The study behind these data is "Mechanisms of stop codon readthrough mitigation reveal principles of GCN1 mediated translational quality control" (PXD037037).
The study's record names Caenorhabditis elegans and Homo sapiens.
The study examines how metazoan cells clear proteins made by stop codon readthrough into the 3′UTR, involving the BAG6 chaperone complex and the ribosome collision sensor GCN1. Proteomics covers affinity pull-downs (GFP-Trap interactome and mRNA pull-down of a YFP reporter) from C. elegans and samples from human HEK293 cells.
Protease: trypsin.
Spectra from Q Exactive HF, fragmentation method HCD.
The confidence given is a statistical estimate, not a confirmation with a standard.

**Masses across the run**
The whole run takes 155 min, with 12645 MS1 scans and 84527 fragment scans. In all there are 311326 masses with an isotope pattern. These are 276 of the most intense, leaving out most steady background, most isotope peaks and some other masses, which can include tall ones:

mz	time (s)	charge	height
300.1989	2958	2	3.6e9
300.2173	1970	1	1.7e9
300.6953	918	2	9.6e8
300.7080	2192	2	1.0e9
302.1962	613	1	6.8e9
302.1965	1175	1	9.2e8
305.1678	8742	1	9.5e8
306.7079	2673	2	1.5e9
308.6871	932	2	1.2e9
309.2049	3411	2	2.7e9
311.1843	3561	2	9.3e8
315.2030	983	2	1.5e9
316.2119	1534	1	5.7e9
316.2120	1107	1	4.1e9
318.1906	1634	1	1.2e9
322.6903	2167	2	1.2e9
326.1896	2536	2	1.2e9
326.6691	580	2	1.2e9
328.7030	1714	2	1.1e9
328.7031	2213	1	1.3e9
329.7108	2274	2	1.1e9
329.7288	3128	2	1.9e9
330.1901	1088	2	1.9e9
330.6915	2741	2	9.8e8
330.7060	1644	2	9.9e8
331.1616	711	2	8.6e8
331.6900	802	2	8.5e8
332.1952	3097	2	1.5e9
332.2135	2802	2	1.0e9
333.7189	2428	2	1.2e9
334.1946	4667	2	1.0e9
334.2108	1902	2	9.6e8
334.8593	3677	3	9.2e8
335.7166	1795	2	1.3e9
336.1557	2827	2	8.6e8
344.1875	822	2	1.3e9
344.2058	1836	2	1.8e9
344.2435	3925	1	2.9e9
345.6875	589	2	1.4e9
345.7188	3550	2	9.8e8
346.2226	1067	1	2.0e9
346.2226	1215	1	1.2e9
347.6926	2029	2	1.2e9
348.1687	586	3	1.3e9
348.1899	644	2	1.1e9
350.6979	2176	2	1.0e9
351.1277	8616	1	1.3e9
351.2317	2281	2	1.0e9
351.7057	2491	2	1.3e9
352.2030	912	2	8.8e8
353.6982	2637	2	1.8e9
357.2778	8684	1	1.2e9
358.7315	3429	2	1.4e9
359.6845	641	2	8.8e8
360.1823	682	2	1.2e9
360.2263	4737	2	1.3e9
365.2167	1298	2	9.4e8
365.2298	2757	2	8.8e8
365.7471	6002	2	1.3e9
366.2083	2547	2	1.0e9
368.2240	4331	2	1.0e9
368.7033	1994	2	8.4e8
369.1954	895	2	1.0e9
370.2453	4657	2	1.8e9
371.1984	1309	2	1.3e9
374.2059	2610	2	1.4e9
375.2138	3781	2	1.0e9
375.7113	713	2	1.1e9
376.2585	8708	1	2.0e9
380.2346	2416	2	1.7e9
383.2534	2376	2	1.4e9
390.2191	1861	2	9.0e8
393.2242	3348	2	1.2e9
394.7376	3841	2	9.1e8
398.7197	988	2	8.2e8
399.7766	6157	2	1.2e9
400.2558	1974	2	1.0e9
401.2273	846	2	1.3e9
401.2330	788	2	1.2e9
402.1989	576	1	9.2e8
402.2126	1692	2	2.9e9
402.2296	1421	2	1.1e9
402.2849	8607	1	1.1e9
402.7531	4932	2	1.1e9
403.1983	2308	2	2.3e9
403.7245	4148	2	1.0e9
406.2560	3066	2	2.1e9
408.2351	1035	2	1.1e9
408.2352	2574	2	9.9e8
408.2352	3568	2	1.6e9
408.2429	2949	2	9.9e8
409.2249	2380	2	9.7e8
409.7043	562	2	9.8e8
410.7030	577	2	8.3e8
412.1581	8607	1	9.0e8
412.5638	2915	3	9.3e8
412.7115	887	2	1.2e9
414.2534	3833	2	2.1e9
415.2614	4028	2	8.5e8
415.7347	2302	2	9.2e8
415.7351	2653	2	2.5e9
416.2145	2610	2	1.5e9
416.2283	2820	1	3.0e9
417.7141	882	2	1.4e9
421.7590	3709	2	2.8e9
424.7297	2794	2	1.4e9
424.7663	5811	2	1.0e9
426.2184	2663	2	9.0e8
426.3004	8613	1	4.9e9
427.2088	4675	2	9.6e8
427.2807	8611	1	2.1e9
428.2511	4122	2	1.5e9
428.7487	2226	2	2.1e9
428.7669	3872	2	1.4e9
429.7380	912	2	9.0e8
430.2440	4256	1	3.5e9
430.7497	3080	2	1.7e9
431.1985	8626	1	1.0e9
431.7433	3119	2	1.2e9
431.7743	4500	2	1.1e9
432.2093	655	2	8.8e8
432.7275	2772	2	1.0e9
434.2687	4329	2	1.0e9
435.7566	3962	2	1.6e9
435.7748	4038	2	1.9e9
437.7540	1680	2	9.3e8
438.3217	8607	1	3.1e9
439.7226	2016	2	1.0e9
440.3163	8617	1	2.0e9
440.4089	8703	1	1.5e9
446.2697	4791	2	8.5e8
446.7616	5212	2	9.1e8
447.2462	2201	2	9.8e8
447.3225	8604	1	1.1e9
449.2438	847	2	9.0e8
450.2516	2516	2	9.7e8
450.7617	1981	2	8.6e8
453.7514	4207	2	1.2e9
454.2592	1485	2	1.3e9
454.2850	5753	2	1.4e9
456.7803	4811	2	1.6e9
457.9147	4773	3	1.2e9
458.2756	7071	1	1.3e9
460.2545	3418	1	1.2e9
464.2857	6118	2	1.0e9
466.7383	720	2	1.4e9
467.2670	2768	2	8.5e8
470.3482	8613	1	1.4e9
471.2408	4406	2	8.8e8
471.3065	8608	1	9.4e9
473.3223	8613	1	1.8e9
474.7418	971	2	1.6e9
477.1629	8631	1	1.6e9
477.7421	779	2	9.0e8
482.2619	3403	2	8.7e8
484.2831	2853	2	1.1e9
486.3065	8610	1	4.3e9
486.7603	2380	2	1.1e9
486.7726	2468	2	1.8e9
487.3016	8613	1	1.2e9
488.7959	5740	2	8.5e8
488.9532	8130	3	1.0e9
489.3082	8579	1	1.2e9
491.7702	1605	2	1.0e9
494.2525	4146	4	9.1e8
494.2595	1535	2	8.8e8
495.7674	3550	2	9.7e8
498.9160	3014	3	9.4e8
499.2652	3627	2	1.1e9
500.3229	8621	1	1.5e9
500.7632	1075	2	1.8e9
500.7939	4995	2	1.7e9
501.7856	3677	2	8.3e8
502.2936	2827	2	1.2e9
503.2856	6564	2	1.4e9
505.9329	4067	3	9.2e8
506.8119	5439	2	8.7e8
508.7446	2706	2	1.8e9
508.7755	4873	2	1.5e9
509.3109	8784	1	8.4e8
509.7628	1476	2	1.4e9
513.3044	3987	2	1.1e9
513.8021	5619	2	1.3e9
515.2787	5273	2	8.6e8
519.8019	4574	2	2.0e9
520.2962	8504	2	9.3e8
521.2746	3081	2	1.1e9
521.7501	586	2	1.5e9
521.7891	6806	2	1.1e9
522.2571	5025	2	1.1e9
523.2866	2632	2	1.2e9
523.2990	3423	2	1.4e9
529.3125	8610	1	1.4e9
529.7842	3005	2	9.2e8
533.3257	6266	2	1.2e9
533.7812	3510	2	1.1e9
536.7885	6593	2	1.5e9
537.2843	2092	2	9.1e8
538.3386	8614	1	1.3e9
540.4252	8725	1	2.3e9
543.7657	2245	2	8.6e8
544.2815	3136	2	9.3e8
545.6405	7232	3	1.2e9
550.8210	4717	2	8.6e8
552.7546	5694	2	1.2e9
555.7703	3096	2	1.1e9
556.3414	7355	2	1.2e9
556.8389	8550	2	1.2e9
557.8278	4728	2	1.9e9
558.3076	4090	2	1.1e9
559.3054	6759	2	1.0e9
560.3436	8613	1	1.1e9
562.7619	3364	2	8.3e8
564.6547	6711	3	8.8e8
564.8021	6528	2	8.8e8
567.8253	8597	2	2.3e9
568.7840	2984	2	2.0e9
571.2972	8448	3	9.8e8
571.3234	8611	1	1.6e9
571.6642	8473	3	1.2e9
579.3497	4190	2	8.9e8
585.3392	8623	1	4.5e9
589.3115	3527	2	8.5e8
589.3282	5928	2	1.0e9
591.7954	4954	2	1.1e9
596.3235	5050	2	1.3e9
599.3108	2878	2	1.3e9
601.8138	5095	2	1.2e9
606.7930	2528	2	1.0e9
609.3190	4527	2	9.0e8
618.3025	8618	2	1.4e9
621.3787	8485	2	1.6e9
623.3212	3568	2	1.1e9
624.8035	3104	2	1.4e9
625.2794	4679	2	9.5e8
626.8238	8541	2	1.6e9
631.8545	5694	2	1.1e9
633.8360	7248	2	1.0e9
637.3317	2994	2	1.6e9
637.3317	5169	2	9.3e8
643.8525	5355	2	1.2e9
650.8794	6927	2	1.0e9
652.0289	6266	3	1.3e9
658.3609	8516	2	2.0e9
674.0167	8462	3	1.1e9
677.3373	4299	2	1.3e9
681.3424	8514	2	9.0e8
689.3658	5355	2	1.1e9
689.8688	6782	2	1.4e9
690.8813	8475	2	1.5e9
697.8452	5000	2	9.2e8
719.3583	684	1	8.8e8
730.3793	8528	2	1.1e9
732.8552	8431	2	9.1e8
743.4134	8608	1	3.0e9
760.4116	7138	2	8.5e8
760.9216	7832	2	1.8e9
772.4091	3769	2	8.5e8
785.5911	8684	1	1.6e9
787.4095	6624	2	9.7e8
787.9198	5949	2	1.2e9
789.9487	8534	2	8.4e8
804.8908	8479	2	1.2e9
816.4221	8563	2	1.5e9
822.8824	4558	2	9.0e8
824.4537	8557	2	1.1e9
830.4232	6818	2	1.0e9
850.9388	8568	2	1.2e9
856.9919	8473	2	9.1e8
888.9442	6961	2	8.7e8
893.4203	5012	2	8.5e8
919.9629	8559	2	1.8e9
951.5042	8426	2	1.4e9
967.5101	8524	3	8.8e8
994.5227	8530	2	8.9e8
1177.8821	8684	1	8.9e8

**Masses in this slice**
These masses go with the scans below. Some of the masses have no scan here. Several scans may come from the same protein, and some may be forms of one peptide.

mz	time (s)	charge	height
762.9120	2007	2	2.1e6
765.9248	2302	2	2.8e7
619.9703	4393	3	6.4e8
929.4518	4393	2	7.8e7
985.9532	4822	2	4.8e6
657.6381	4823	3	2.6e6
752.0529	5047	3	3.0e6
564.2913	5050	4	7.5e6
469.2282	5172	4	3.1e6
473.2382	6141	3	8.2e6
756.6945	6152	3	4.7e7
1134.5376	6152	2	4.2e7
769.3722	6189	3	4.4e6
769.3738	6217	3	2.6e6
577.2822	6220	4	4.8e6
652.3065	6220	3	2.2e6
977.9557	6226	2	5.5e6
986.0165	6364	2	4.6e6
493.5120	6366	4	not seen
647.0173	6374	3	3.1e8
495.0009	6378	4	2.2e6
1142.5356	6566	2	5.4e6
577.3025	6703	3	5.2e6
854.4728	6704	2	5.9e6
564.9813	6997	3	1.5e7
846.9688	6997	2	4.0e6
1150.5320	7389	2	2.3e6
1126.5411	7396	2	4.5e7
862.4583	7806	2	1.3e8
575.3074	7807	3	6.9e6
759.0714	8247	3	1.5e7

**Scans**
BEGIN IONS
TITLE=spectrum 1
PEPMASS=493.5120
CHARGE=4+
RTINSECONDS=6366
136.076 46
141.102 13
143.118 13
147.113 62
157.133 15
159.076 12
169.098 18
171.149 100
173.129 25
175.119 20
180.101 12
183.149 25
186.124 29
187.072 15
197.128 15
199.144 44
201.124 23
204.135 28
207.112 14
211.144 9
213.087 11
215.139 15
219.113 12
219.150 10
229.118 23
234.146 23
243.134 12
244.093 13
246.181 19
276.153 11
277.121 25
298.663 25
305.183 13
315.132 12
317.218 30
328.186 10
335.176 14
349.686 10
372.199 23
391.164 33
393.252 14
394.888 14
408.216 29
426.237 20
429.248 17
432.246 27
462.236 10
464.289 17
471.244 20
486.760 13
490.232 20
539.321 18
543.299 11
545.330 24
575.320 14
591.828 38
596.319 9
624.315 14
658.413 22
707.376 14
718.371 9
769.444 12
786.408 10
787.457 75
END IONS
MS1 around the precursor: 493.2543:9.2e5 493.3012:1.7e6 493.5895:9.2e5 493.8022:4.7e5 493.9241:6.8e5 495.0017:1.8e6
Best candidate: IM[+31.9898]NVIGEPIDERGPIASK
Chance of being right: 85%
Close rivals: something else [15%]
Fragment assignments: 147.11 [y(1)], 201.12 [y(4)-17(2+)], 234.15 [y(2)], 277.12 [b(2)], 305.18 [y(3)], 391.16 [b(3)], 394.89 [y(11)(3+)], 429.25 [y(8)(2+)], 462.24 [a(4)], 486.76 [y(9)(2+)], 490.23 [b(4)], 543.30 [y(10)(2+)], 591.83 [y(11)(2+)]

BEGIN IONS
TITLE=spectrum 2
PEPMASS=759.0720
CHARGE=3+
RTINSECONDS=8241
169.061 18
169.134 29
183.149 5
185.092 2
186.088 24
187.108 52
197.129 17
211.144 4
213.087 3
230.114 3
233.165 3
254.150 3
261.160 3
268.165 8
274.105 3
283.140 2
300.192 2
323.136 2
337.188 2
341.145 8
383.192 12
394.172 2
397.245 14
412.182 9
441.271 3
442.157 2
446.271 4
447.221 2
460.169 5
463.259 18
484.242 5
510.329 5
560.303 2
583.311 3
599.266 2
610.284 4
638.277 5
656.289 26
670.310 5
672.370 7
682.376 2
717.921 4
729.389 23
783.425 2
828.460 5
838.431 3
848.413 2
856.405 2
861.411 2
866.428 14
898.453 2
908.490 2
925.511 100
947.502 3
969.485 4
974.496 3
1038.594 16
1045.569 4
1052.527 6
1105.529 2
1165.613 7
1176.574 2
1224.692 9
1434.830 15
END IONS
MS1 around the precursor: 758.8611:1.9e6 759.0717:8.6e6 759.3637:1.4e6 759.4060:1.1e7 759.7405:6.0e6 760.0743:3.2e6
Best candidate: GQPVADTGDPIK[+58.0055]IPVGPETLGR
Chance of being right: 75%
Close rivals: something else [25%]
Fragment assignments: 169.06 [b(2)-17], 169.13 [int(PV-28)], 183.15 [int(PI-28)], 185.09 [int(DP-28)], 186.09 [b(2)], 197.13 [int(PV)], 211.14 [int(PI)], 213.09 [int(DP)], 254.15 [int(PVG)], 268.17 [int(PVA)], 274.11 [int(DTG)], 283.14 [b(3)], 300.19 [int(IK[+58.0055])], 383.19 [int(PVAD)], 397.25 [int(PIK[+58.0055])], 446.27 [y(4)], 463.26 [y(9)(2+)], 484.24 [int(PVADT)], 510.33 [int(PIK[+58.0055]I)], 672.37 [y(6)], 717.92 [y(13)(2+)], 729.39 [y(7)], 828.46 [y(8)], 908.49 [y(9)-17], 925.51 [y(9)], 947.50 [y(18)(2+)], 1038.59 [y(10)], 1045.57 [y(20)(2+)], 1224.69 [y(11)], 1434.83 [y(13)]

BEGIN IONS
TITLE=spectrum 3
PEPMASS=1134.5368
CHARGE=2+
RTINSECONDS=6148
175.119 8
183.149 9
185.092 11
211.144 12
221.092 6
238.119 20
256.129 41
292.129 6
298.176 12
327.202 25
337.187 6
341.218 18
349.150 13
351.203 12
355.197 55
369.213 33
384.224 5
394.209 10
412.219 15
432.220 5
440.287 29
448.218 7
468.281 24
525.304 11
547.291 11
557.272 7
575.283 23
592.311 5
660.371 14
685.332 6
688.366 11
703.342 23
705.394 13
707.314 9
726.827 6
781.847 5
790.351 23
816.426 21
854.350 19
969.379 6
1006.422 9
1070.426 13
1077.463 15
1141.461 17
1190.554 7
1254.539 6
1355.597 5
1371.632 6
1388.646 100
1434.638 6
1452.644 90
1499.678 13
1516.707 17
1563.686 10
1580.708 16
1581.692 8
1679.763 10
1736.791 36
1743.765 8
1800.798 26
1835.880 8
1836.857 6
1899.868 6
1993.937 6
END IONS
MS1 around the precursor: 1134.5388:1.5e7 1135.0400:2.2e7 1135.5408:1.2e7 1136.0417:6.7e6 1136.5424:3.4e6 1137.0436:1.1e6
Best candidate: IPSAVGYQPTLATDM[+15.9949]GSMQER
Chance of being right: 95%
Close rivals: none close
Fragment assignments: 175.12 [y(1)], 183.15 [a(2)], 211.14 [b(2)], 238.12 [int(PSA-18)], 256.13 [int(PSA)], 298.18 [b(3)], 341.22 [a(4)], 349.15 [int(GYQ)], 351.20 [b(4)-18], 355.20 [int(PSAV)], 369.21 [b(4)], 412.22 [int(PSAVG)], 432.22 [y(3)], 440.29 [a(5)], 448.22 [int(VGYQ)], 468.28 [b(5)], 525.30 [b(6)], 575.28 [int(PSAVGY)], 660.37 [a(7)], 688.37 [b(7)], 707.31 [y(6)], 726.83 [y(13)(2+)], 781.85 [y(14)-18(2+)], 790.35 [y(7)-64], 816.43 [b(8)], 854.35 [y(7)], 969.38 [y(8)], 1006.42 [y(9)-64], 1070.43 [y(9)], 1077.46 [y(10)-64], 1141.46 [y(10)], 1190.55 [y(11)-64], 1254.54 [y(11)], 1355.60 [y(12)], 1388.65 [y(13)-64], 1434.64 [y(13)-18], 1452.64 [y(13)], 1516.71 [y(14)-64], 1563.69 [y(14)-17], 1580.71 [y(14)], 1679.76 [y(15)-64], 1736.79 [y(16)-64], 1743.77 [y(15)], 1800.80 [y(16)], 1836.86 [b(18)], 1899.87 [y(17)], 1993.94 [y(19)-64]

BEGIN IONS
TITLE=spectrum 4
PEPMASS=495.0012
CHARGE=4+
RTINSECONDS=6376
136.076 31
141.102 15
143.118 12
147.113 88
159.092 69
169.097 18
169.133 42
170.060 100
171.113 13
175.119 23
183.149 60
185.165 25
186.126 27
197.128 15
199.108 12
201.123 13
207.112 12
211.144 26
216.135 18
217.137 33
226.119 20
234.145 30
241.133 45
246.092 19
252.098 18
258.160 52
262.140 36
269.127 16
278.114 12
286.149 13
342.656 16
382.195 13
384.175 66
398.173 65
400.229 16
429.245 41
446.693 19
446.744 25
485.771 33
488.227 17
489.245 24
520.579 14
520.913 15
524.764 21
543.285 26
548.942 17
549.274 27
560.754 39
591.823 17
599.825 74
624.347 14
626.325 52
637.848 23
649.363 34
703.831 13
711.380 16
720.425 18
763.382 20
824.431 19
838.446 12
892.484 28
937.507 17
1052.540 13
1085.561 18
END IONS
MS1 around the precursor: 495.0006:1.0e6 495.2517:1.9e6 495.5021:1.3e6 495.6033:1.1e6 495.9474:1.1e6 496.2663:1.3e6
Best candidate: IMNVIGEPIDERGPIASK and a calcium ion in place of two protons (+37.947 Da), position not fixed by the fragments
Chance of being right: 40%
Close rivals: something else [60%]
Fragment assignments: 147.11 [y(1)], 201.12 [y(4)-17(2+)], 216.14 [y(2)-18], 217.14 [a(2)], 234.15 [y(2)], 258.16 [y(5)(2+)], 429.25 [y(8)(2+)], 591.82 [y(11)(2+)], 703.83 [y(13)(2+)]

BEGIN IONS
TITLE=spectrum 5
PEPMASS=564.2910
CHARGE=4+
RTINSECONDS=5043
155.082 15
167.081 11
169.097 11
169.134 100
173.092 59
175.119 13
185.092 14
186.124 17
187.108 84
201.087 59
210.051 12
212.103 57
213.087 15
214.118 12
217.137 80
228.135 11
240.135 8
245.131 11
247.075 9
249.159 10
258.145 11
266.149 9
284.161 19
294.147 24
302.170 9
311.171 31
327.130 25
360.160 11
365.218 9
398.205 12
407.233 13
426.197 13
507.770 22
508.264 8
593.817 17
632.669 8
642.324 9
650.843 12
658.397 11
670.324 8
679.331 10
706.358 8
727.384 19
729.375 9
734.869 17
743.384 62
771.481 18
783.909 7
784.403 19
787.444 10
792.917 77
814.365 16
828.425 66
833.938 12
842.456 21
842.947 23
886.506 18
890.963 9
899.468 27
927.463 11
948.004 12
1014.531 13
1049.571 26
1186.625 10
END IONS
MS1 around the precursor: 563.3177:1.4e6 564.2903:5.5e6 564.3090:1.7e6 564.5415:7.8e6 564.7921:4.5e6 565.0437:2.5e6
Best candidate: IMDPNVVGQNHYDIARGVQK
Chance of being right: 99%
Close rivals: none close
Fragment assignments: 217.14 [a(2)], 245.13 [b(2)], 258.15 [y(2)-17], 311.17 [int(PNV)], 327.13 [int(DPN)], 360.16 [b(3)], 426.20 [int(DPNV)], 593.82 [y(10)(2+)], 642.32 [y(11)-17(2+)], 650.84 [y(11)(2+)], 658.40 [y(6)], 670.32 [b(6)], 706.36 [y(12)-17(2+)], 734.87 [y(13)-17(2+)], 743.38 [y(13)(2+)], 771.48 [y(7)], 783.91 [y(14)-18(2+)], 784.40 [y(14)-17(2+)], 792.92 [y(14)(2+)], 833.94 [y(15)-17(2+)], 842.46 [y(15)(2+)], 886.51 [y(8)], 890.96 [y(16)-17(2+)], 899.47 [y(16)(2+)], 948.00 [y(17)(2+)], 1049.57 [y(9)], 1186.63 [y(10)]

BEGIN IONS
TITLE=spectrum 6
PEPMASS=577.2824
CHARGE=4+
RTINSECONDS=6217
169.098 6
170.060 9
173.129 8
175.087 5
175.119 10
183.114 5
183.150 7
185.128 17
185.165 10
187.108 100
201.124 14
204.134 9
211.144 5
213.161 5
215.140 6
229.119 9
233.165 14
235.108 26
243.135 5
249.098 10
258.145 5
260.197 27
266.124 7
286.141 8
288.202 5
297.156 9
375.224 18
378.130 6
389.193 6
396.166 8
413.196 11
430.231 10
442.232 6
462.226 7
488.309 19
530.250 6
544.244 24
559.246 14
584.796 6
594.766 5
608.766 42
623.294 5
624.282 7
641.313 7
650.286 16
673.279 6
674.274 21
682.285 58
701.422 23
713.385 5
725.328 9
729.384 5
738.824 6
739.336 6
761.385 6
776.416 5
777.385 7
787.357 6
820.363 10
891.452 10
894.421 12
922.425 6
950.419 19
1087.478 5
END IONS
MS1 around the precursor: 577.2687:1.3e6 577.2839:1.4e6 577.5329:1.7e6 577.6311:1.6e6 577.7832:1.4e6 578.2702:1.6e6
Best candidate: TREGN[+0.9840]DLYHEM[+15.9949]IEGGVIDLK
Chance of being right: 95%
Close rivals: none close
Fragment assignments: 260.20 [y(2)], 375.22 [y(3)], 488.31 [y(4)], 544.24 [b(9)(2+)], 559.25 [b(5)], 608.77 [b(10)(2+)], 673.28 [b(11)-18(2+)], 674.27 [b(6)], 682.29 [b(11)(2+)], 701.42 [y(7)], 738.82 [b(12)(2+)], 787.36 [b(7)], 922.43 [a(8)], 950.42 [b(8)], 1087.48 [b(9)]

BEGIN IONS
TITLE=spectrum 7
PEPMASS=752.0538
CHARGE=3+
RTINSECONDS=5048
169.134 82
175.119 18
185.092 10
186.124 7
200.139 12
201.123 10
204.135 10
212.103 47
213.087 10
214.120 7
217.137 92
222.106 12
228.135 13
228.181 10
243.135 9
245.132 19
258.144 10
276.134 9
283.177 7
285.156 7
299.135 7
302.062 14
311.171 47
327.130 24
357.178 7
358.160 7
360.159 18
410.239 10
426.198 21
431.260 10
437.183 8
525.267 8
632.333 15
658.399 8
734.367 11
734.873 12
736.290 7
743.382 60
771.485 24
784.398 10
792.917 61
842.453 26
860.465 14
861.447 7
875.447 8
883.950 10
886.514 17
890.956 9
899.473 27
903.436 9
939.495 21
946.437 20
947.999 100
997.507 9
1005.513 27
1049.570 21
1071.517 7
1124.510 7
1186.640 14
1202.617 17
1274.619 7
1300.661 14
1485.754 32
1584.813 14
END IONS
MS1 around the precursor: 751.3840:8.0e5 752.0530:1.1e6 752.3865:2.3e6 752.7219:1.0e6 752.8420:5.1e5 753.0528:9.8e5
Same neutral mass as scan 5, in a different charge state and at about the same time. Recurring here: scan 5's y(8), y(9), y(10), y(13)(2+), y(14)(2+), y(15)(2+), y(16)(2+) and y(17)(2+).
Best candidate: IMDPNVVGQNHYDIARGVQK
Chance of being right: 99%
Close rivals: none close
Fragment assignments: 185.09 [int(DP-28)], 186.12 [int(NV-28)], 200.14 [int(VQ-28)], 212.10 [int(PN)], 213.09 [int(DP)], 214.12 [int(NV)], 217.14 [a(2)], 228.14 [int(VQ)], 245.13 [b(2)], 258.14 [y(2)-17], 285.16 [int(VGQ)], 311.17 [int(PNV)], 327.13 [int(DPN)], 360.16 [b(3)], 410.24 [int(PNVV)], 426.20 [int(DPNV)], 431.26 [y(4)], 632.33 [y(17)(3+)], 658.40 [y(6)], 734.37 [y(13)-18(2+)], 734.87 [y(13)-17(2+)], 743.38 [y(13)(2+)], 771.49 [y(7)], 784.40 [y(14)-17(2+)], 792.92 [y(14)(2+)], 842.45 [y(15)(2+)], 886.51 [y(8)], 890.96 [y(16)-17(2+)], 899.47 [y(16)(2+)], 903.44 [b(16)-18(2+)], 939.50 [y(17)-17(2+)], 948.00 [y(17)(2+)], 1005.51 [y(18)(2+)], 1049.57 [y(9)], 1186.64 [y(10)], 1300.66 [y(11)], 1485.75 [y(13)], 1584.81 [y(14)]

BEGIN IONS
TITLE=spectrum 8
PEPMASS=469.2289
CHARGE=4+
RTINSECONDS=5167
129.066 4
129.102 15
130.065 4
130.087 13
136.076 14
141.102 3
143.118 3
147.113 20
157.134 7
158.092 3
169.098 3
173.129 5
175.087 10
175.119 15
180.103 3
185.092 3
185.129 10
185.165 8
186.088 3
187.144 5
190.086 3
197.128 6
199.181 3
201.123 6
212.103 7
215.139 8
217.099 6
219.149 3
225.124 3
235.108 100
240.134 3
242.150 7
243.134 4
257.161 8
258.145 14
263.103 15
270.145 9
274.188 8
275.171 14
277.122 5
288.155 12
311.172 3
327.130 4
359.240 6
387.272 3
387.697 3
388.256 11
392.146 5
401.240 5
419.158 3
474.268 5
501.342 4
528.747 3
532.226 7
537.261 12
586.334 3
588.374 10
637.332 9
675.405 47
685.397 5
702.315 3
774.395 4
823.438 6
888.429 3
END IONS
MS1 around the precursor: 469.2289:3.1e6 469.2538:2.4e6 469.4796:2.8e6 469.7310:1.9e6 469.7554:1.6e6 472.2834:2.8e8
Best candidate: IM[+31.9898]DPNVVGQNHYDIAR
Chance of being right: 85%
Close rivals: something else [15%]
Fragment assignments: 136.08 [imm(Y)], 158.09 [y(1)-17], 175.12 [y(1)], 277.12 [b(2)], 359.24 [y(3)], 387.70 [y(6)(2+)], 392.15 [b(3)], 474.27 [y(4)], 528.75 [y(9)-17(2+)], 537.26 [y(9)(2+)], 637.33 [y(5)], 702.32 [b(6)], 774.40 [y(6)], 888.43 [y(7)]

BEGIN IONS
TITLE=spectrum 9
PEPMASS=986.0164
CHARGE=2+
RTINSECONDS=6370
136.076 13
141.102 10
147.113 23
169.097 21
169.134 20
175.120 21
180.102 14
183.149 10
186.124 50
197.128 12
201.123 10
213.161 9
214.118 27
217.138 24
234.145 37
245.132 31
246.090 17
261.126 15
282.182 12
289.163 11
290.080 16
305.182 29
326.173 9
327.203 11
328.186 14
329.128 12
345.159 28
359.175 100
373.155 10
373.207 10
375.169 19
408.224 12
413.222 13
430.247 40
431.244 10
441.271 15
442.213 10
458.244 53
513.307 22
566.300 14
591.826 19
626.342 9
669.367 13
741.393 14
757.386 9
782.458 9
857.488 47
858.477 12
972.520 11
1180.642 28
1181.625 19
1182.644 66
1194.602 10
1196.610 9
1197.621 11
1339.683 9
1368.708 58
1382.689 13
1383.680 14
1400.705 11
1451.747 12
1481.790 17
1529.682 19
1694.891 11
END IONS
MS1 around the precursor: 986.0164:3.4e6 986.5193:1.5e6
Best candidate: unknown

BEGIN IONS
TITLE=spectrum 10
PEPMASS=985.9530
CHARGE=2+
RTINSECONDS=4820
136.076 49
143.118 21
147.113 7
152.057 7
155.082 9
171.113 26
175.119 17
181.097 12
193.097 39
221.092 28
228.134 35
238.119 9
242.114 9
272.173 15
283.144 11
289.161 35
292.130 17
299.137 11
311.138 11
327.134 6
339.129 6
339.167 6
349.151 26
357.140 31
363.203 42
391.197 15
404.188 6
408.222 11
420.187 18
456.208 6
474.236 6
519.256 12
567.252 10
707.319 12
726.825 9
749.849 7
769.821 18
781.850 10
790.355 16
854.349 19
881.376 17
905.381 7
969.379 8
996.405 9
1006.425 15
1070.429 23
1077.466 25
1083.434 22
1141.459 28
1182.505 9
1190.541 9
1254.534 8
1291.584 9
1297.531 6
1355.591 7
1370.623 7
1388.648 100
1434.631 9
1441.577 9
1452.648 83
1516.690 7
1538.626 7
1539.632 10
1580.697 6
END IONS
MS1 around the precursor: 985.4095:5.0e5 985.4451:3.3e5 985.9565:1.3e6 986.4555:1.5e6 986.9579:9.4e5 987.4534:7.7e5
Relative to scan 3, the neutral mass is about 297.17 Da lighter. Shared peaks include that scan's y(8), y(9), y(10), y(11), y(12), y(13), y(13)(2+) and y(14). Shifted by that mass: scan 3's b(5) to 171.11 (b(2) here), b(6) to 228.13 (b(3) here), b(7) to 391.20 (b(4) here), b(8) to 519.26 (b(5) here).
Best candidate: AVGYQPTLATDM[+15.9949]GSMQER
Chance of being right: 95%
Close rivals: none close
Fragment assignments: 136.08 [imm(Y)], 143.12 [a(2)], 171.11 [b(2)], 175.12 [y(1)], 228.13 [b(3)], 349.15 [int(GYQ)], 363.20 [a(4)], 391.20 [b(4)], 519.26 [b(5)], 707.32 [y(6)], 726.83 [y(13)(2+)], 781.85 [y(14)-18(2+)], 790.36 [y(7)-64], 854.35 [y(7)], 905.38 [y(8)-64], 969.38 [y(8)], 1006.43 [y(9)-64], 1070.43 [y(9)], 1077.47 [y(10)-64], 1141.46 [y(10)], 1190.54 [y(11)-64], 1254.53 [y(11)], 1355.59 [y(12)], 1388.65 [y(13)-64], 1434.63 [y(13)-18], 1452.65 [y(13)], 1580.70 [y(14)]

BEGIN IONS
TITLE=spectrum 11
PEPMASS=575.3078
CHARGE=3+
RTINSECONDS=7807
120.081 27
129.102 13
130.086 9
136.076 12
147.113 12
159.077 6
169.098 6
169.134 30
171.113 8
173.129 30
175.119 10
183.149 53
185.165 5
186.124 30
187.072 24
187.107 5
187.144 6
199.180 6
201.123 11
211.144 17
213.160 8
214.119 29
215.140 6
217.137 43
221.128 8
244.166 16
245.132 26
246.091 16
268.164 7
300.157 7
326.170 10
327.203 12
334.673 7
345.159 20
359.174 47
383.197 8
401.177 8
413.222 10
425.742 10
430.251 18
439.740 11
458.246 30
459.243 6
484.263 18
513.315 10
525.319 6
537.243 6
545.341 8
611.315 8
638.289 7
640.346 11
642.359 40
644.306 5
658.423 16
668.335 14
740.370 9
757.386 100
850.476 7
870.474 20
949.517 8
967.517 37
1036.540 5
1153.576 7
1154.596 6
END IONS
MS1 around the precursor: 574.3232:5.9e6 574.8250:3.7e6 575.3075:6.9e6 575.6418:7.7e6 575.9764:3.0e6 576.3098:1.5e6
Best candidate: IMNVIGEPIDERGPIA
Chance of being right: 99%
Close rivals: none close
Fragment assignments: 217.14 [a(2)], 245.13 [b(2)], 268.16 [int(GPI)], 300.16 [int(IGE)], 326.17 [int(PID)], 327.20 [int(NVI)], 345.16 [int(MNV)], 359.17 [b(3)], 401.18 [int(DER)], 430.25 [a(4)], 458.25 [b(4)], 484.26 [y(9)(2+)], 513.32 [y(5)], 611.32 [b(6)-17], 642.36 [y(6)], 668.34 [int(PIDERG)], 740.37 [b(7)-17], 757.39 [b(7)], 870.47 [y(8)], 949.52 [b(9)-18], 967.52 [b(9)], 1153.58 [y(11)]

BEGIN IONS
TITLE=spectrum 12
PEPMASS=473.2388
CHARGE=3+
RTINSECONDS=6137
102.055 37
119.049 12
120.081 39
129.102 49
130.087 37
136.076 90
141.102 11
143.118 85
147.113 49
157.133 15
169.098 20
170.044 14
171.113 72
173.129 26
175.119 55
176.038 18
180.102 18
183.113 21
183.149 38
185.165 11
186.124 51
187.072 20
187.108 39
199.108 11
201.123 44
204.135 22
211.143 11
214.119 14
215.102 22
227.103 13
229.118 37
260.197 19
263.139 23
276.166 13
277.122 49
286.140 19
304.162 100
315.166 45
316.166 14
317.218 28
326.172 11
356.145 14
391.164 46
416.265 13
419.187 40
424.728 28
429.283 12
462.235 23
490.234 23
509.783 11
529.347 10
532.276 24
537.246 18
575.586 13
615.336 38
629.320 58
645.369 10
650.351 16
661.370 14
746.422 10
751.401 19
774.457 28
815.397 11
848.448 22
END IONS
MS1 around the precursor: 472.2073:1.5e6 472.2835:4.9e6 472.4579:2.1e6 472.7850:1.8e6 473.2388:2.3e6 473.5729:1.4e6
Relative to scan 1, this peptide measures about 553.32 Da lighter. The peaks in common include scan 1's b(2), b(3) and b(4). Shifted by that mass, divided by the ion's charge: scan 1's y(11)(2+) to 315.17 (y(5)(2+) here).
Best candidate: IM[+31.9898]NVIGEPIDER
Chance of being right: 85%
Close rivals: something else [15%]
Fragment assignments: 102.06 [imm(E)], 175.12 [y(1)], 277.12 [b(2)], 304.16 [y(2)], 315.17 [y(5)(2+)], 326.17 [int(PID)], 391.16 [b(3)], 419.19 [y(3)], 462.24 [a(4)], 490.23 [b(4)], 532.28 [y(4)], 629.32 [y(5)], 815.40 [y(7)]

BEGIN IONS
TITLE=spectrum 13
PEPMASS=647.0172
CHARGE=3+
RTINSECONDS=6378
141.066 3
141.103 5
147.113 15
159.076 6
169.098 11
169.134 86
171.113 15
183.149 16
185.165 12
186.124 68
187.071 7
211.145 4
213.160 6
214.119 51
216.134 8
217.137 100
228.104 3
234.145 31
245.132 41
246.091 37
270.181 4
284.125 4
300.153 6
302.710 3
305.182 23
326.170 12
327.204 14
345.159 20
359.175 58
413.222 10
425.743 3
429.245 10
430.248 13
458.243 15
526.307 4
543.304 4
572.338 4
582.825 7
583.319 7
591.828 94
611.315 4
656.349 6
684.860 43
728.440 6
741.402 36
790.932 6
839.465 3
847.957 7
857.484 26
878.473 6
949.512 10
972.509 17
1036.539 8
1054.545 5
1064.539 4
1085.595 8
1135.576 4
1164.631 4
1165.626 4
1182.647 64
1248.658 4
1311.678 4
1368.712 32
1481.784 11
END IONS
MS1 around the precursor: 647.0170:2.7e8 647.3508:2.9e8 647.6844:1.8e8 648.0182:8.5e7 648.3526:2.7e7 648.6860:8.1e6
Relative to scan 1, this peptide measures about 31.99 Da lighter. Recurring here: that scan's y(1), y(2), y(3), y(8)(2+), y(10)(2+) and y(11)(2+). Moved by the same mass: that scan's b(2) to 245.13, b(3) to 359.18, b(4) to 458.24.
Best candidate: IMNVIGEPIDERGPIASK
Chance of being right: 99%
Close rivals: none close
Fragment assignments: 141.07 [int(AS-18)], 147.11 [y(1)], 159.08 [int(AS)], 171.11 [int(IG)], 183.15 [int(PI-28)], 185.17 [int(VI-28)], 186.12 [int(NV-28)], 187.07 [int(GE)], 211.15 [int(PI)], 213.16 [int(VI)], 214.12 [int(NV)], 216.13 [y(2)-18], 217.14 [a(2)], 234.15 [y(2)], 245.13 [b(2)], 246.09 [int(MN)], 270.18 [int(VIG)], 284.13 [int(GEP)], 300.15 [int(IGE)], 305.18 [y(3)], 326.17 [int(PID)], 327.20 [int(NVI)], 345.16 [int(MNV)], 359.18 [b(3)], 429.25 [y(8)(2+)], 430.25 [a(4)], 458.24 [b(4)], 543.30 [y(10)(2+)], 572.34 [y(6)], 582.83 [y(11)-18(2+)], 583.32 [y(11)-17(2+)], 591.83 [y(11)(2+)], 611.32 [int(PIDER)], 656.35 [y(12)(2+)], 684.86 [y(13)(2+)], 728.44 [y(7)], 741.40 [y(14)(2+)], 790.93 [y(15)(2+)], 839.47 [y(8)-18], 847.96 [y(16)(2+)], 857.48 [y(8)], 949.51 [b(9)-18], 972.51 [y(9)], 1064.54 [b(10)-18], 1085.60 [y(10)], 1164.63 [y(11)-18], 1165.63 [y(11)-17], 1182.65 [y(11)], 1311.68 [y(12)], 1368.71 [y(13)], 1481.78 [y(14)]

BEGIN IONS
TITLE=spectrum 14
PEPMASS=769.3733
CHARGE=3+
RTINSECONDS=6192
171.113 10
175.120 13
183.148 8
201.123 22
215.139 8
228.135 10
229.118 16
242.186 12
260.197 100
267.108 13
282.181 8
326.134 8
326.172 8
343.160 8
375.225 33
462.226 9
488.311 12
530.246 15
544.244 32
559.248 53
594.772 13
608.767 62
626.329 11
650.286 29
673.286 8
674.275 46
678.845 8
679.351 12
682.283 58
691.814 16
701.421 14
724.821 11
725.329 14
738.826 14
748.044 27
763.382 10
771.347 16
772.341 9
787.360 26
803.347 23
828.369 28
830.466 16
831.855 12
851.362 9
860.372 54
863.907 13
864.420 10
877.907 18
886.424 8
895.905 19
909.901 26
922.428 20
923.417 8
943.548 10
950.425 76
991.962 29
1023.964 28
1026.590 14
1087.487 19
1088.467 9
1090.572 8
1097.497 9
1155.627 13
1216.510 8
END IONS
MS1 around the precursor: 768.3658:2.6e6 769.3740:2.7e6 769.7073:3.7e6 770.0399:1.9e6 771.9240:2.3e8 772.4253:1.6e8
The same neutral mass as scan 6, at another charge and at about the same time. Shared peaks include scan 6's b(9)(2+), b(10)(2+), b(11)(2+), b(12)(2+), y(2), y(3), y(4) and y(7).
Best candidate: TREGN[+0.9840]DLYHEM[+15.9949]IEGGVIDLK
Chance of being right: 95%
Close rivals: none close
Fragment assignments: 201.12 [int(DL-28)], 229.12 [int(DL)], 242.19 [y(2)-18], 260.20 [y(2)], 267.11 [int(HE)], 343.16 [int(EGGV)], 375.23 [y(3)], 488.31 [y(4)], 544.24 [b(9)(2+)], 559.25 [b(5)], 608.77 [b(10)(2+)], 673.29 [b(11)-18(2+)], 674.28 [b(6)], 678.85 [y(12)(2+)], 679.35 [y(12)(2+) 13C], 682.28 [b(11)(2+)], 701.42 [y(7)], 738.83 [b(12)(2+)], 787.36 [b(7)], 803.35 [b(13)(2+)], 830.47 [y(8)], 831.86 [b(14)(2+)], 851.36 [b(15)-18(2+)], 860.37 [b(15)(2+)], 909.90 [b(16)(2+)], 922.43 [a(8)], 943.55 [y(9)], 950.43 [b(8)], 1023.96 [b(18)(2+)], 1026.59 [y(10)-64], 1087.49 [b(9)], 1090.57 [y(10)], 1155.63 [y(11)-64]

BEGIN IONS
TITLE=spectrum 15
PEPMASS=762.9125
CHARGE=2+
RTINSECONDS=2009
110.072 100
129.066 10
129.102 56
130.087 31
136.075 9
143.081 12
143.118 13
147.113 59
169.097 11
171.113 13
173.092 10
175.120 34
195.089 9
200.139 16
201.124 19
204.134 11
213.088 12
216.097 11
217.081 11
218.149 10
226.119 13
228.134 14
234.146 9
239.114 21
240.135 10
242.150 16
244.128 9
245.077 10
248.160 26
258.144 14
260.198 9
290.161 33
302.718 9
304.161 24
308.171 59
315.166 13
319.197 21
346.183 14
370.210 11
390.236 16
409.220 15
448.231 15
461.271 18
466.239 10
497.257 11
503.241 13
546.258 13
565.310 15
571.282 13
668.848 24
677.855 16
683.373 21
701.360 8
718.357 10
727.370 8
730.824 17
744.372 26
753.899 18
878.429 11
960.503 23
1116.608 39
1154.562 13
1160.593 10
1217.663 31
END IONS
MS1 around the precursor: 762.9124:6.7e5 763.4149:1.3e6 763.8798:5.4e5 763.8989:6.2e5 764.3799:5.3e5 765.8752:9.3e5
Best candidate: GIHTGVATQQAAAATK
Chance of being right: 99%
Close rivals: none close
Fragment assignments: 110.07 [imm(H)], 129.10 [y(1)-18], 130.09 [y(1)-17], 143.08 [int(AA)], 143.12 [a(2)], 147.11 [y(1)], 171.11 [b(2)], 173.09 [int(AT)], 226.12 [int(AAT-18)], 228.13 [int(GVA)], 239.11 [int(HT)], 240.14 [int(TGV-18)], 244.13 [int(AAT)], 248.16 [y(2)], 258.14 [int(TGV)], 290.16 [b(3)-18], 308.17 [b(3)], 315.17 [int(AAAT)], 319.20 [y(3)], 390.24 [y(4)], 409.22 [b(4)], 448.23 [b(5)-18], 461.27 [y(5)], 466.24 [b(5)], 497.26 [b(10)(2+)], 565.31 [b(6)], 668.85 [y(14)-18(2+)], 677.86 [y(14)(2+)], 753.90 [precursor-18(2+)], 960.50 [y(10)], 1116.61 [y(12)], 1217.66 [y(13)]

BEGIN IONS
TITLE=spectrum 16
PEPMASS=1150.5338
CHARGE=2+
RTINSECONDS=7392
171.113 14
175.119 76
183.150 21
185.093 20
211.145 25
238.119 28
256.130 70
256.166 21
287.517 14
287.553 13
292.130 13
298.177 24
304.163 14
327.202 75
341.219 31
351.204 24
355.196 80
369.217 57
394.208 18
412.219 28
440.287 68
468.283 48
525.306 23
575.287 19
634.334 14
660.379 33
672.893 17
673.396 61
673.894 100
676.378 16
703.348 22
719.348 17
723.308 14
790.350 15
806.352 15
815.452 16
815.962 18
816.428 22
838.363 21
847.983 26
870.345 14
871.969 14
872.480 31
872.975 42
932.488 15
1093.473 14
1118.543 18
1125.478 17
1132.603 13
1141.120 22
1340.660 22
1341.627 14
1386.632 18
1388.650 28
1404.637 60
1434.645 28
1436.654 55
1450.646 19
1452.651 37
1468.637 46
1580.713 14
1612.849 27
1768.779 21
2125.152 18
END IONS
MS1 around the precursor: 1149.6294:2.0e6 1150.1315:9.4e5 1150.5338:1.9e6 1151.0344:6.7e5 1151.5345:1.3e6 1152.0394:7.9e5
Best candidate: unidentified

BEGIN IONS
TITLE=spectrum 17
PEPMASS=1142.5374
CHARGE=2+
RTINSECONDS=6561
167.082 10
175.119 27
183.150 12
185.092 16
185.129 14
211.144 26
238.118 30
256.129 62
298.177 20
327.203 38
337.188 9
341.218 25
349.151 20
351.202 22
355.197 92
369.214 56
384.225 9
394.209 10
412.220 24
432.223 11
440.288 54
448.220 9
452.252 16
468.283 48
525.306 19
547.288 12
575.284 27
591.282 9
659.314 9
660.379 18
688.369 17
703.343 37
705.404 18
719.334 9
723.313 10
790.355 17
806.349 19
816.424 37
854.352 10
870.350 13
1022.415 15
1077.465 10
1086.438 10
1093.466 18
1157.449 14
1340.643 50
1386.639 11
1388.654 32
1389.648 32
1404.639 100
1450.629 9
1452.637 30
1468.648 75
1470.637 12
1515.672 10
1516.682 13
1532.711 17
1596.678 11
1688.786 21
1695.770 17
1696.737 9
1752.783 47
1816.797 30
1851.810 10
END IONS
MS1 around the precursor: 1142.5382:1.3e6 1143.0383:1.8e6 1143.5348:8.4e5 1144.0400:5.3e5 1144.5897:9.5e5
Relative to scan 3, this peptide measures about 16.00 Da heavier. Shared peaks include scan 3's b(3), b(4), b(5), b(6), b(7), b(8), y(1) and y(3). Shifted by that mass: scan 3's y(6) to 723.31, y(7) to 870.35, y(10) to 1157.45, y(13) to 1468.65, y(16) to 1816.80.
Best candidate: IPSAVGYQPTLATDM[+15.9949]GSM[+15.9949]QER
Chance of being right: 99%
Close rivals: none close
Fragment assignments: 175.12 [y(1)], 183.15 [a(2)], 211.14 [b(2)], 238.12 [int(PSA-18)], 256.13 [int(PSA)], 298.18 [b(3)], 341.22 [a(4)], 349.15 [int(GYQ)], 351.20 [b(4)-18], 355.20 [int(PSAV)], 369.21 [b(4)], 412.22 [int(PSAVG)], 432.22 [y(3)], 440.29 [a(5)], 448.22 [int(VGYQ)], 468.28 [b(5)], 525.31 [b(6)], 575.28 [int(PSAVGY)], 659.31 [y(6)-64], 688.37 [b(7)], 723.31 [y(6)], 806.35 [y(7)-64], 816.42 [b(8)], 870.35 [y(7)], 1093.47 [y(10)-64], 1157.45 [y(10)], 1404.64 [y(13)-64], 1450.63 [y(13)-18], 1468.65 [y(13)], 1532.71 [y(14)-64], 1688.79 [b(17)-17], 1695.77 [y(15)-64], 1752.78 [y(16)-64], 1816.80 [y(16)]

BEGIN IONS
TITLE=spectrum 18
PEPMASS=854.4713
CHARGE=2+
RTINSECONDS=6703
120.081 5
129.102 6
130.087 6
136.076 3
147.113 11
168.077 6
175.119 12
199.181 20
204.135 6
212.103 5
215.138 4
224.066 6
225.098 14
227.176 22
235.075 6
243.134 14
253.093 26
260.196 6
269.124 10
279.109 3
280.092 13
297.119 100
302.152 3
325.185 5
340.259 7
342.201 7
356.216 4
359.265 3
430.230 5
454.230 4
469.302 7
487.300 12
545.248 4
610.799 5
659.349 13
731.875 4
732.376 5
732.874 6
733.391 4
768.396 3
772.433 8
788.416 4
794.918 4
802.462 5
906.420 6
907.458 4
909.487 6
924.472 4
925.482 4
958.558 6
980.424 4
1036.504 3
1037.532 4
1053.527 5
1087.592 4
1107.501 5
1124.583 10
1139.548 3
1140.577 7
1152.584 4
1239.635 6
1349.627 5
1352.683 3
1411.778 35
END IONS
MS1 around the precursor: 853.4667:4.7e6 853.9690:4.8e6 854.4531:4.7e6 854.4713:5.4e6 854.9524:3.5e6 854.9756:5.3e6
Best candidate: LILEVSQH[+15.9949]LGDNVVR
Chance of being right: 70%
Close rivals: something else [30%]
Fragment assignments: 175.12 [y(1)], 199.18 [a(2)], 227.18 [b(2)], 340.26 [b(3)], 342.20 [int(LEV)], 356.22 [int(ILE)], 469.30 [b(4)], 487.30 [y(4)], 659.35 [y(6)], 732.87 [y(13)-17(2+)], 772.43 [y(7)], 925.48 [y(8)], 1140.58 [y(10)], 1239.64 [y(11)]

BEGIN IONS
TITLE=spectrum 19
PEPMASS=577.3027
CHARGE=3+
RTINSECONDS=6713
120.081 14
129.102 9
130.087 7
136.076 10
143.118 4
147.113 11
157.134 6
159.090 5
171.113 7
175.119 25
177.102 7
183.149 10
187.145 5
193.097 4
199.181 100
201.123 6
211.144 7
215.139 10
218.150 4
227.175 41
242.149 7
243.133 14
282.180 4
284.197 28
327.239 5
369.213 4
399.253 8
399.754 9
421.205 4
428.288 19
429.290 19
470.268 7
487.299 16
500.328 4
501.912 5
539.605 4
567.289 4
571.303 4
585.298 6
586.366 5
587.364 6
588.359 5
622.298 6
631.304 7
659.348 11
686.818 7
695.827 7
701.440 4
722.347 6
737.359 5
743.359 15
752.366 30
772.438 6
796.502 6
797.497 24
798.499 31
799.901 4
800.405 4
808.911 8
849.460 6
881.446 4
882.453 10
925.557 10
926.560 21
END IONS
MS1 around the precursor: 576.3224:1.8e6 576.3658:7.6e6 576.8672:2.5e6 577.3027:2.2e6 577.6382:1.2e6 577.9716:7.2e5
Best candidate: LILEVSQHLGDNVVR and a calcium ion in place of two protons (+37.947 Da), position not fixed by the fragments
Chance of being right: 90%
Close rivals: none close
Fragment assignments: 143.12 [int(LG-28)], 171.11 [int(LG)], 175.12 [y(1)], 199.18 [a(2)], 227.18 [b(2)], 470.27 [y(4)-17], 487.30 [y(4)], 501.91 [y(13)(3+)], 539.61 [y(14)(3+)], 571.30 [precursor-18(3+)], 585.30 [y(5)-17], 622.30 [b(11)(2+)], 659.35 [y(6)], 686.82 [y(12)-18(2+)], 695.83 [y(12)(2+)], 743.36 [y(13)-18(2+)], 752.37 [y(13)(2+)], 772.44 [y(7)], 799.90 [y(14)-18(2+)], 800.41 [y(14)-18(2+) 13C], 808.91 [y(14)(2+)]

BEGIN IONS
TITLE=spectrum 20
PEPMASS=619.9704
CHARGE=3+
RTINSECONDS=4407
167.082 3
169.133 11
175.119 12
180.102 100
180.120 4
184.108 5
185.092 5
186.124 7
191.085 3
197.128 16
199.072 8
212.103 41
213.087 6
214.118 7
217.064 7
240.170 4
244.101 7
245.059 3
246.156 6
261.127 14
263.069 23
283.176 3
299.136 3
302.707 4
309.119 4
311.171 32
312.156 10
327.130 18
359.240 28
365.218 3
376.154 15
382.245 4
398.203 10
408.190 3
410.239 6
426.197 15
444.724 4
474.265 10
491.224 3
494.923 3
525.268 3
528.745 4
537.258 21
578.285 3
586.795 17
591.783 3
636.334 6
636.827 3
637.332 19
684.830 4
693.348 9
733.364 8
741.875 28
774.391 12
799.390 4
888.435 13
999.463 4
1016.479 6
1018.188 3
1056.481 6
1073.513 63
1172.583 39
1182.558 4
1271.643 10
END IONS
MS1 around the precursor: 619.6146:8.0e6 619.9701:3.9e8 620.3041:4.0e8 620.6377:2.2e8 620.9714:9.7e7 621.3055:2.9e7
Against scan 8, the neutral mass is about 16.00 Da lighter. The peaks in common include scan 8's y(1), y(3), y(4), y(5), y(6), y(7) and y(9)(2+). Shifted by that mass: scan 8's b(2) to 261.13, b(3) to 376.15.
Best candidate: IM[+15.9949]DPNVVGQNHYDIAR
Chance of being right: 99%
Close rivals: none close
Fragment assignments: 175.12 [y(1)], 184.11 [int(PN-28)], 185.09 [int(DP-28)], 186.12 [int(NV-28)], 197.13 [b(2)-64], 212.10 [int(PN)], 213.09 [int(DP)], 214.12 [int(NV)], 246.16 [y(2)], 261.13 [b(2)], 263.07 [int(M[+15.9949]D)], 311.17 [int(PNV)], 312.16 [b(3)-64], 327.13 [int(DPN)], 359.24 [y(3)], 376.15 [b(3)], 410.24 [int(PNVV)], 426.20 [int(DPNV)], 444.72 [y(7)(2+)], 474.27 [y(4)], 494.92 [y(13)(3+)], 528.75 [y(9)-17(2+)], 537.26 [y(9)(2+)], 578.29 [y(10)-17(2+)], 586.80 [y(10)(2+)], 636.33 [y(11)(2+)], 637.33 [y(5)], 684.83 [y(12)-17(2+)], 693.35 [y(12)(2+)], 733.36 [y(13)-17(2+)], 741.88 [y(13)(2+)], 774.39 [y(6)], 799.39 [y(14)(2+)], 888.44 [y(7)], 999.46 [y(8)-17], 1056.48 [y(9)-17], 1073.51 [y(9)], 1172.58 [y(10)], 1271.64 [y(11)]

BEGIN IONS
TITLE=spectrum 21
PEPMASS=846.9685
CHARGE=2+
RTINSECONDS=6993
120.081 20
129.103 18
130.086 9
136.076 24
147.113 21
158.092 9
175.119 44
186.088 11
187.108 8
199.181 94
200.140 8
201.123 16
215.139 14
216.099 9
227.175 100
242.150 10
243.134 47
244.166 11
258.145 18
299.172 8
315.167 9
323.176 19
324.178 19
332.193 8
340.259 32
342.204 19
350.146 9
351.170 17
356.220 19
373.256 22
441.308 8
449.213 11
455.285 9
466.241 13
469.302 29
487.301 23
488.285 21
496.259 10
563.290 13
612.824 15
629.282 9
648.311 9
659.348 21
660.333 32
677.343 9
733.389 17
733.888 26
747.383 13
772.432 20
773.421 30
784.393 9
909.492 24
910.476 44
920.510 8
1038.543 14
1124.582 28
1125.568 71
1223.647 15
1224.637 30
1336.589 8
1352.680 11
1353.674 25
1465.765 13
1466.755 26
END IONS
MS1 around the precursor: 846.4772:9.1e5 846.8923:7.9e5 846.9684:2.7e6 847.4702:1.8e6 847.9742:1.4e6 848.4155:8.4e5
Compared with scan 19, the neutral mass is about 36.96 Da lighter. Recurring here: scan 19's b(2) and y(1). Shifted by that mass, divided by the ion's charge: that scan's y(12)(2+) to 677.34, y(13)(2+) to 733.89.
Best candidate: LILEVSQHLGDN[+0.9840]VVR
Chance of being right: 95%
Close rivals: none close
Fragment assignments: 158.09 [y(1)-17], 175.12 [y(1)], 187.11 [int(VS)], 199.18 [a(2)], 215.14 [int(LE-28)], 216.10 [int(SQ)], 227.18 [b(2)], 243.13 [int(LE)], 315.17 [int(VSQ)], 340.26 [b(3)], 342.20 [int(LEV)], 356.22 [int(ILE)], 373.26 [y(3)], 441.31 [a(4)], 455.29 [int(ILEV)], 466.24 [int(SQHL)], 469.30 [b(4)], 488.29 [y(4)], 563.29 [y(10)(2+)], 612.82 [y(11)(2+)], 660.33 [y(6)], 677.34 [y(12)(2+)], 733.89 [y(13)(2+)], 773.42 [y(7)], 910.48 [y(8)], 920.51 [b(8)], 1038.54 [y(9)], 1125.57 [y(10)], 1224.64 [y(11)], 1353.67 [y(12)], 1466.76 [y(13)]

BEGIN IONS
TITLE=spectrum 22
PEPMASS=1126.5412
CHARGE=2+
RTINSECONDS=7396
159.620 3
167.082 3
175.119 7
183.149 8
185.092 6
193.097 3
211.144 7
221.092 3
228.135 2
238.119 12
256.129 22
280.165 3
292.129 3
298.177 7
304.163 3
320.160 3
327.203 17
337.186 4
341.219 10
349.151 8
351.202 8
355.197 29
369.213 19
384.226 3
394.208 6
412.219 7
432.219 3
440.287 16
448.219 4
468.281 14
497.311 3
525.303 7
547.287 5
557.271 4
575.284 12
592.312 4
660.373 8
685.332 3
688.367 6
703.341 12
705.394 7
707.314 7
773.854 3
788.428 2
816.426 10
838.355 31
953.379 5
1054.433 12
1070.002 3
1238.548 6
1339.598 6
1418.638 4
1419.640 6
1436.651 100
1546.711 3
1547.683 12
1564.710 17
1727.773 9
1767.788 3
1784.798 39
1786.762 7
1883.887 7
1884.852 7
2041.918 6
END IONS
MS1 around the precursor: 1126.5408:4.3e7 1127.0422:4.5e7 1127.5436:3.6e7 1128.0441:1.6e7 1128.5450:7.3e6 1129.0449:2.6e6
Against scan 3, this peptide measures about 15.99 Da lighter. The peaks in common include that scan's b(4), b(5), b(6), b(7), b(8), y(1), y(3) and y(6). Shifted by that mass: that scan's y(7) to 838.36, y(8) to 953.38, y(9) to 1054.43, y(11) to 1238.55, y(12) to 1339.60.
Best candidate: IPSAVGYQPTLATDMGSMQER
Chance of being right: 99%
Close rivals: none close
Fragment assignments: 167.08 [int(PS-18)], 175.12 [y(1)], 183.15 [a(2)], 185.09 [int(PS)], 193.10 [int(GY-28)], 211.14 [b(2)], 221.09 [int(GY)], 228.14 [int(AVG)], 238.12 [int(PSA-18)], 256.13 [int(PSA)], 280.17 [b(3)-18], 292.13 [int(YQ)], 298.18 [b(3)], 304.16 [y(2)], 320.16 [int(VGY)], 341.22 [a(4)], 349.15 [int(GYQ)], 351.20 [b(4)-18], 355.20 [int(PSAV)], 369.21 [b(4)], 412.22 [int(PSAVG)], 432.22 [y(3)], 440.29 [a(5)], 448.22 [int(VGYQ)], 468.28 [b(5)], 497.31 [a(6)], 525.30 [b(6)], 575.28 [int(PSAVGY)], 660.37 [a(7)], 688.37 [b(7)], 707.31 [y(6)], 773.85 [y(14)-18(2+)], 788.43 [a(8)], 816.43 [b(8)], 838.36 [y(7)], 953.38 [y(8)], 1054.43 [y(9)], 1070.00 [y(20)(2+)], 1238.55 [y(11)], 1339.60 [y(12)], 1418.64 [y(13)-18], 1419.64 [y(13)-18 13C], 1436.65 [y(13)], 1546.71 [y(14)-18], 1547.68 [y(14)-17], 1564.71 [y(14)], 1727.77 [y(15)], 1784.80 [y(16)], 2041.92 [y(19)]

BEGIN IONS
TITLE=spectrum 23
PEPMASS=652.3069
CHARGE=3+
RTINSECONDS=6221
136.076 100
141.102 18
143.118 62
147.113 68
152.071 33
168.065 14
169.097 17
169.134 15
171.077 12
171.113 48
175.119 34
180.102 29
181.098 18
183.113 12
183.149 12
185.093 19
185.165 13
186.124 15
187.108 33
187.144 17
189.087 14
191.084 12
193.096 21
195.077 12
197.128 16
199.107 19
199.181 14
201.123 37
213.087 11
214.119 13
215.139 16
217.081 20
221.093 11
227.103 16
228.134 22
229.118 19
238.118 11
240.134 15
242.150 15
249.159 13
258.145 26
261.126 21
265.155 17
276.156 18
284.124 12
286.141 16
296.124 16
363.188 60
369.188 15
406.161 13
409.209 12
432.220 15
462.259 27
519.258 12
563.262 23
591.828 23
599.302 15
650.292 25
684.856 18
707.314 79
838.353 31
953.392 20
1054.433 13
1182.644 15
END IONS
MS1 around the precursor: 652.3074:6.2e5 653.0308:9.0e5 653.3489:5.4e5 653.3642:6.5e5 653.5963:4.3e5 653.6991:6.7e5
Compared with scan 10, this peptide measures about 15.99 Da lighter. The peaks in common include that scan's b(2), b(3), b(5), y(1) and y(6). Moved by the same mass: that scan's y(7) to 838.35, y(8) to 953.39, y(9) to 1054.43.
Best candidate: AVGYQPTLATDMGSMQER
Chance of being right: 99%
Close rivals: none close
Fragment assignments: 136.08 [imm(Y)], 143.12 [a(2)], 171.11 [b(2)], 175.12 [y(1)], 228.13 [b(3)], 432.22 [y(3)], 519.26 [b(5)], 563.26 [y(4)], 599.30 [int(PTLATD)], 650.29 [y(5)], 707.31 [y(6)], 838.35 [y(7)], 953.39 [y(8)], 1054.43 [y(9)]

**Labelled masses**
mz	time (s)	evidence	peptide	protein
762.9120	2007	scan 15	GIHTGVATQQAAAATK	atp-2
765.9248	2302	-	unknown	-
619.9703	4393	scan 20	IM[+15.9949]DPNVVGQNHYDIAR	atp-2
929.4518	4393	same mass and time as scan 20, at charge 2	IM[+15.9949]DPNVVGQNHYDIAR	atp-2
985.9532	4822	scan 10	AVGYQPTLATDM[+15.9949]GSMQER	atp-2
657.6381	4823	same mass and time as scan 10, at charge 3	AVGYQPTLATDM[+15.9949]GSMQER	atp-2
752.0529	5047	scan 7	IMDPNVVGQNHYDIARGVQK	atp-2
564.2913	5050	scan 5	IMDPNVVGQNHYDIARGVQK	atp-2
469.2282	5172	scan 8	IM[+31.9898]DPNVVGQNHYDIAR	atp-2
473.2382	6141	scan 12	IM[+31.9898]NVIGEPIDER	atp-2 (or a close relative)
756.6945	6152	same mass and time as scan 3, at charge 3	IPSAVGYQPTLATDM[+15.9949]GSMQER	atp-2
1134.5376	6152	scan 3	IPSAVGYQPTLATDM[+15.9949]GSMQER	atp-2
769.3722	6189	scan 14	TREGN[+0.9840]DLYHEM[+15.9949]IEGGVIDLK	atp-2
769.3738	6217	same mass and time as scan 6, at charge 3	TREGN[+0.9840]DLYHEM[+15.9949]IEGGVIDLK	atp-2
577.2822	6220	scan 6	TREGN[+0.9840]DLYHEM[+15.9949]IEGGVIDLK	atp-2
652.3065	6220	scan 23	AVGYQPTLATDMGSMQER	atp-2
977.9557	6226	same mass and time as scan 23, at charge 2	AVGYQPTLATDMGSMQER	atp-2
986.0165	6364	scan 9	unknown	-
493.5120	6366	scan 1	IM[+31.9898]NVIGEPIDERGPIASK	atp-2
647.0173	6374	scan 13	IMNVIGEPIDERGPIASK	atp-2
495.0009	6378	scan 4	IMNVIGEPIDERGPIASK + a calcium ion in place of two protons (+37.947 Da) (site open) (only a guess)	atp-2, if the peptide is right
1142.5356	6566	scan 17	IPSAVGYQPTLATDM[+15.9949]GSM[+15.9949]QER	atp-2
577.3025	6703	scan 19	LILEVSQHLGDNVVR plus a calcium ion in place of two protons (+37.947 Da), site not determined	atp-2
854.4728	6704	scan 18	LILEVSQH[+15.9949]LGDNVVR (uncertain)	atp-2, if the peptide is right
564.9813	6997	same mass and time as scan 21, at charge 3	LILEVSQHLGDN[+0.9840]VVR	atp-2
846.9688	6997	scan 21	LILEVSQHLGDN[+0.9840]VVR	atp-2
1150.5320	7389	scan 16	unknown	-
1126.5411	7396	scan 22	IPSAVGYQPTLATDMGSMQER	atp-2
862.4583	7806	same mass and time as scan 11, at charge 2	IMNVIGEPIDERGPIA	atp-2
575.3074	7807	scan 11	IMNVIGEPIDERGPIA	atp-2
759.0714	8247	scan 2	GQPVADTGDPIK[+58.0055]IPVGPETLGR (uncertain)	atp-2, if the peptide is right

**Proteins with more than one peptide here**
- Scans 1, 3, 5, 6, 7, 8, 10, 11, 12, 13, 14, 15, 17, 19, 20, 21, 22 and 23: 10 peptides of ATP synthase subunit beta, mitochondrial (atp-2, P46561). These scans cover residues 43-58, 104-118, 153-170, 249-268, 334-354 and 416-435 of its 538 residues. 1 of the peptides could also come from a close relative. Scans 2, 4 and 18 may belong here too.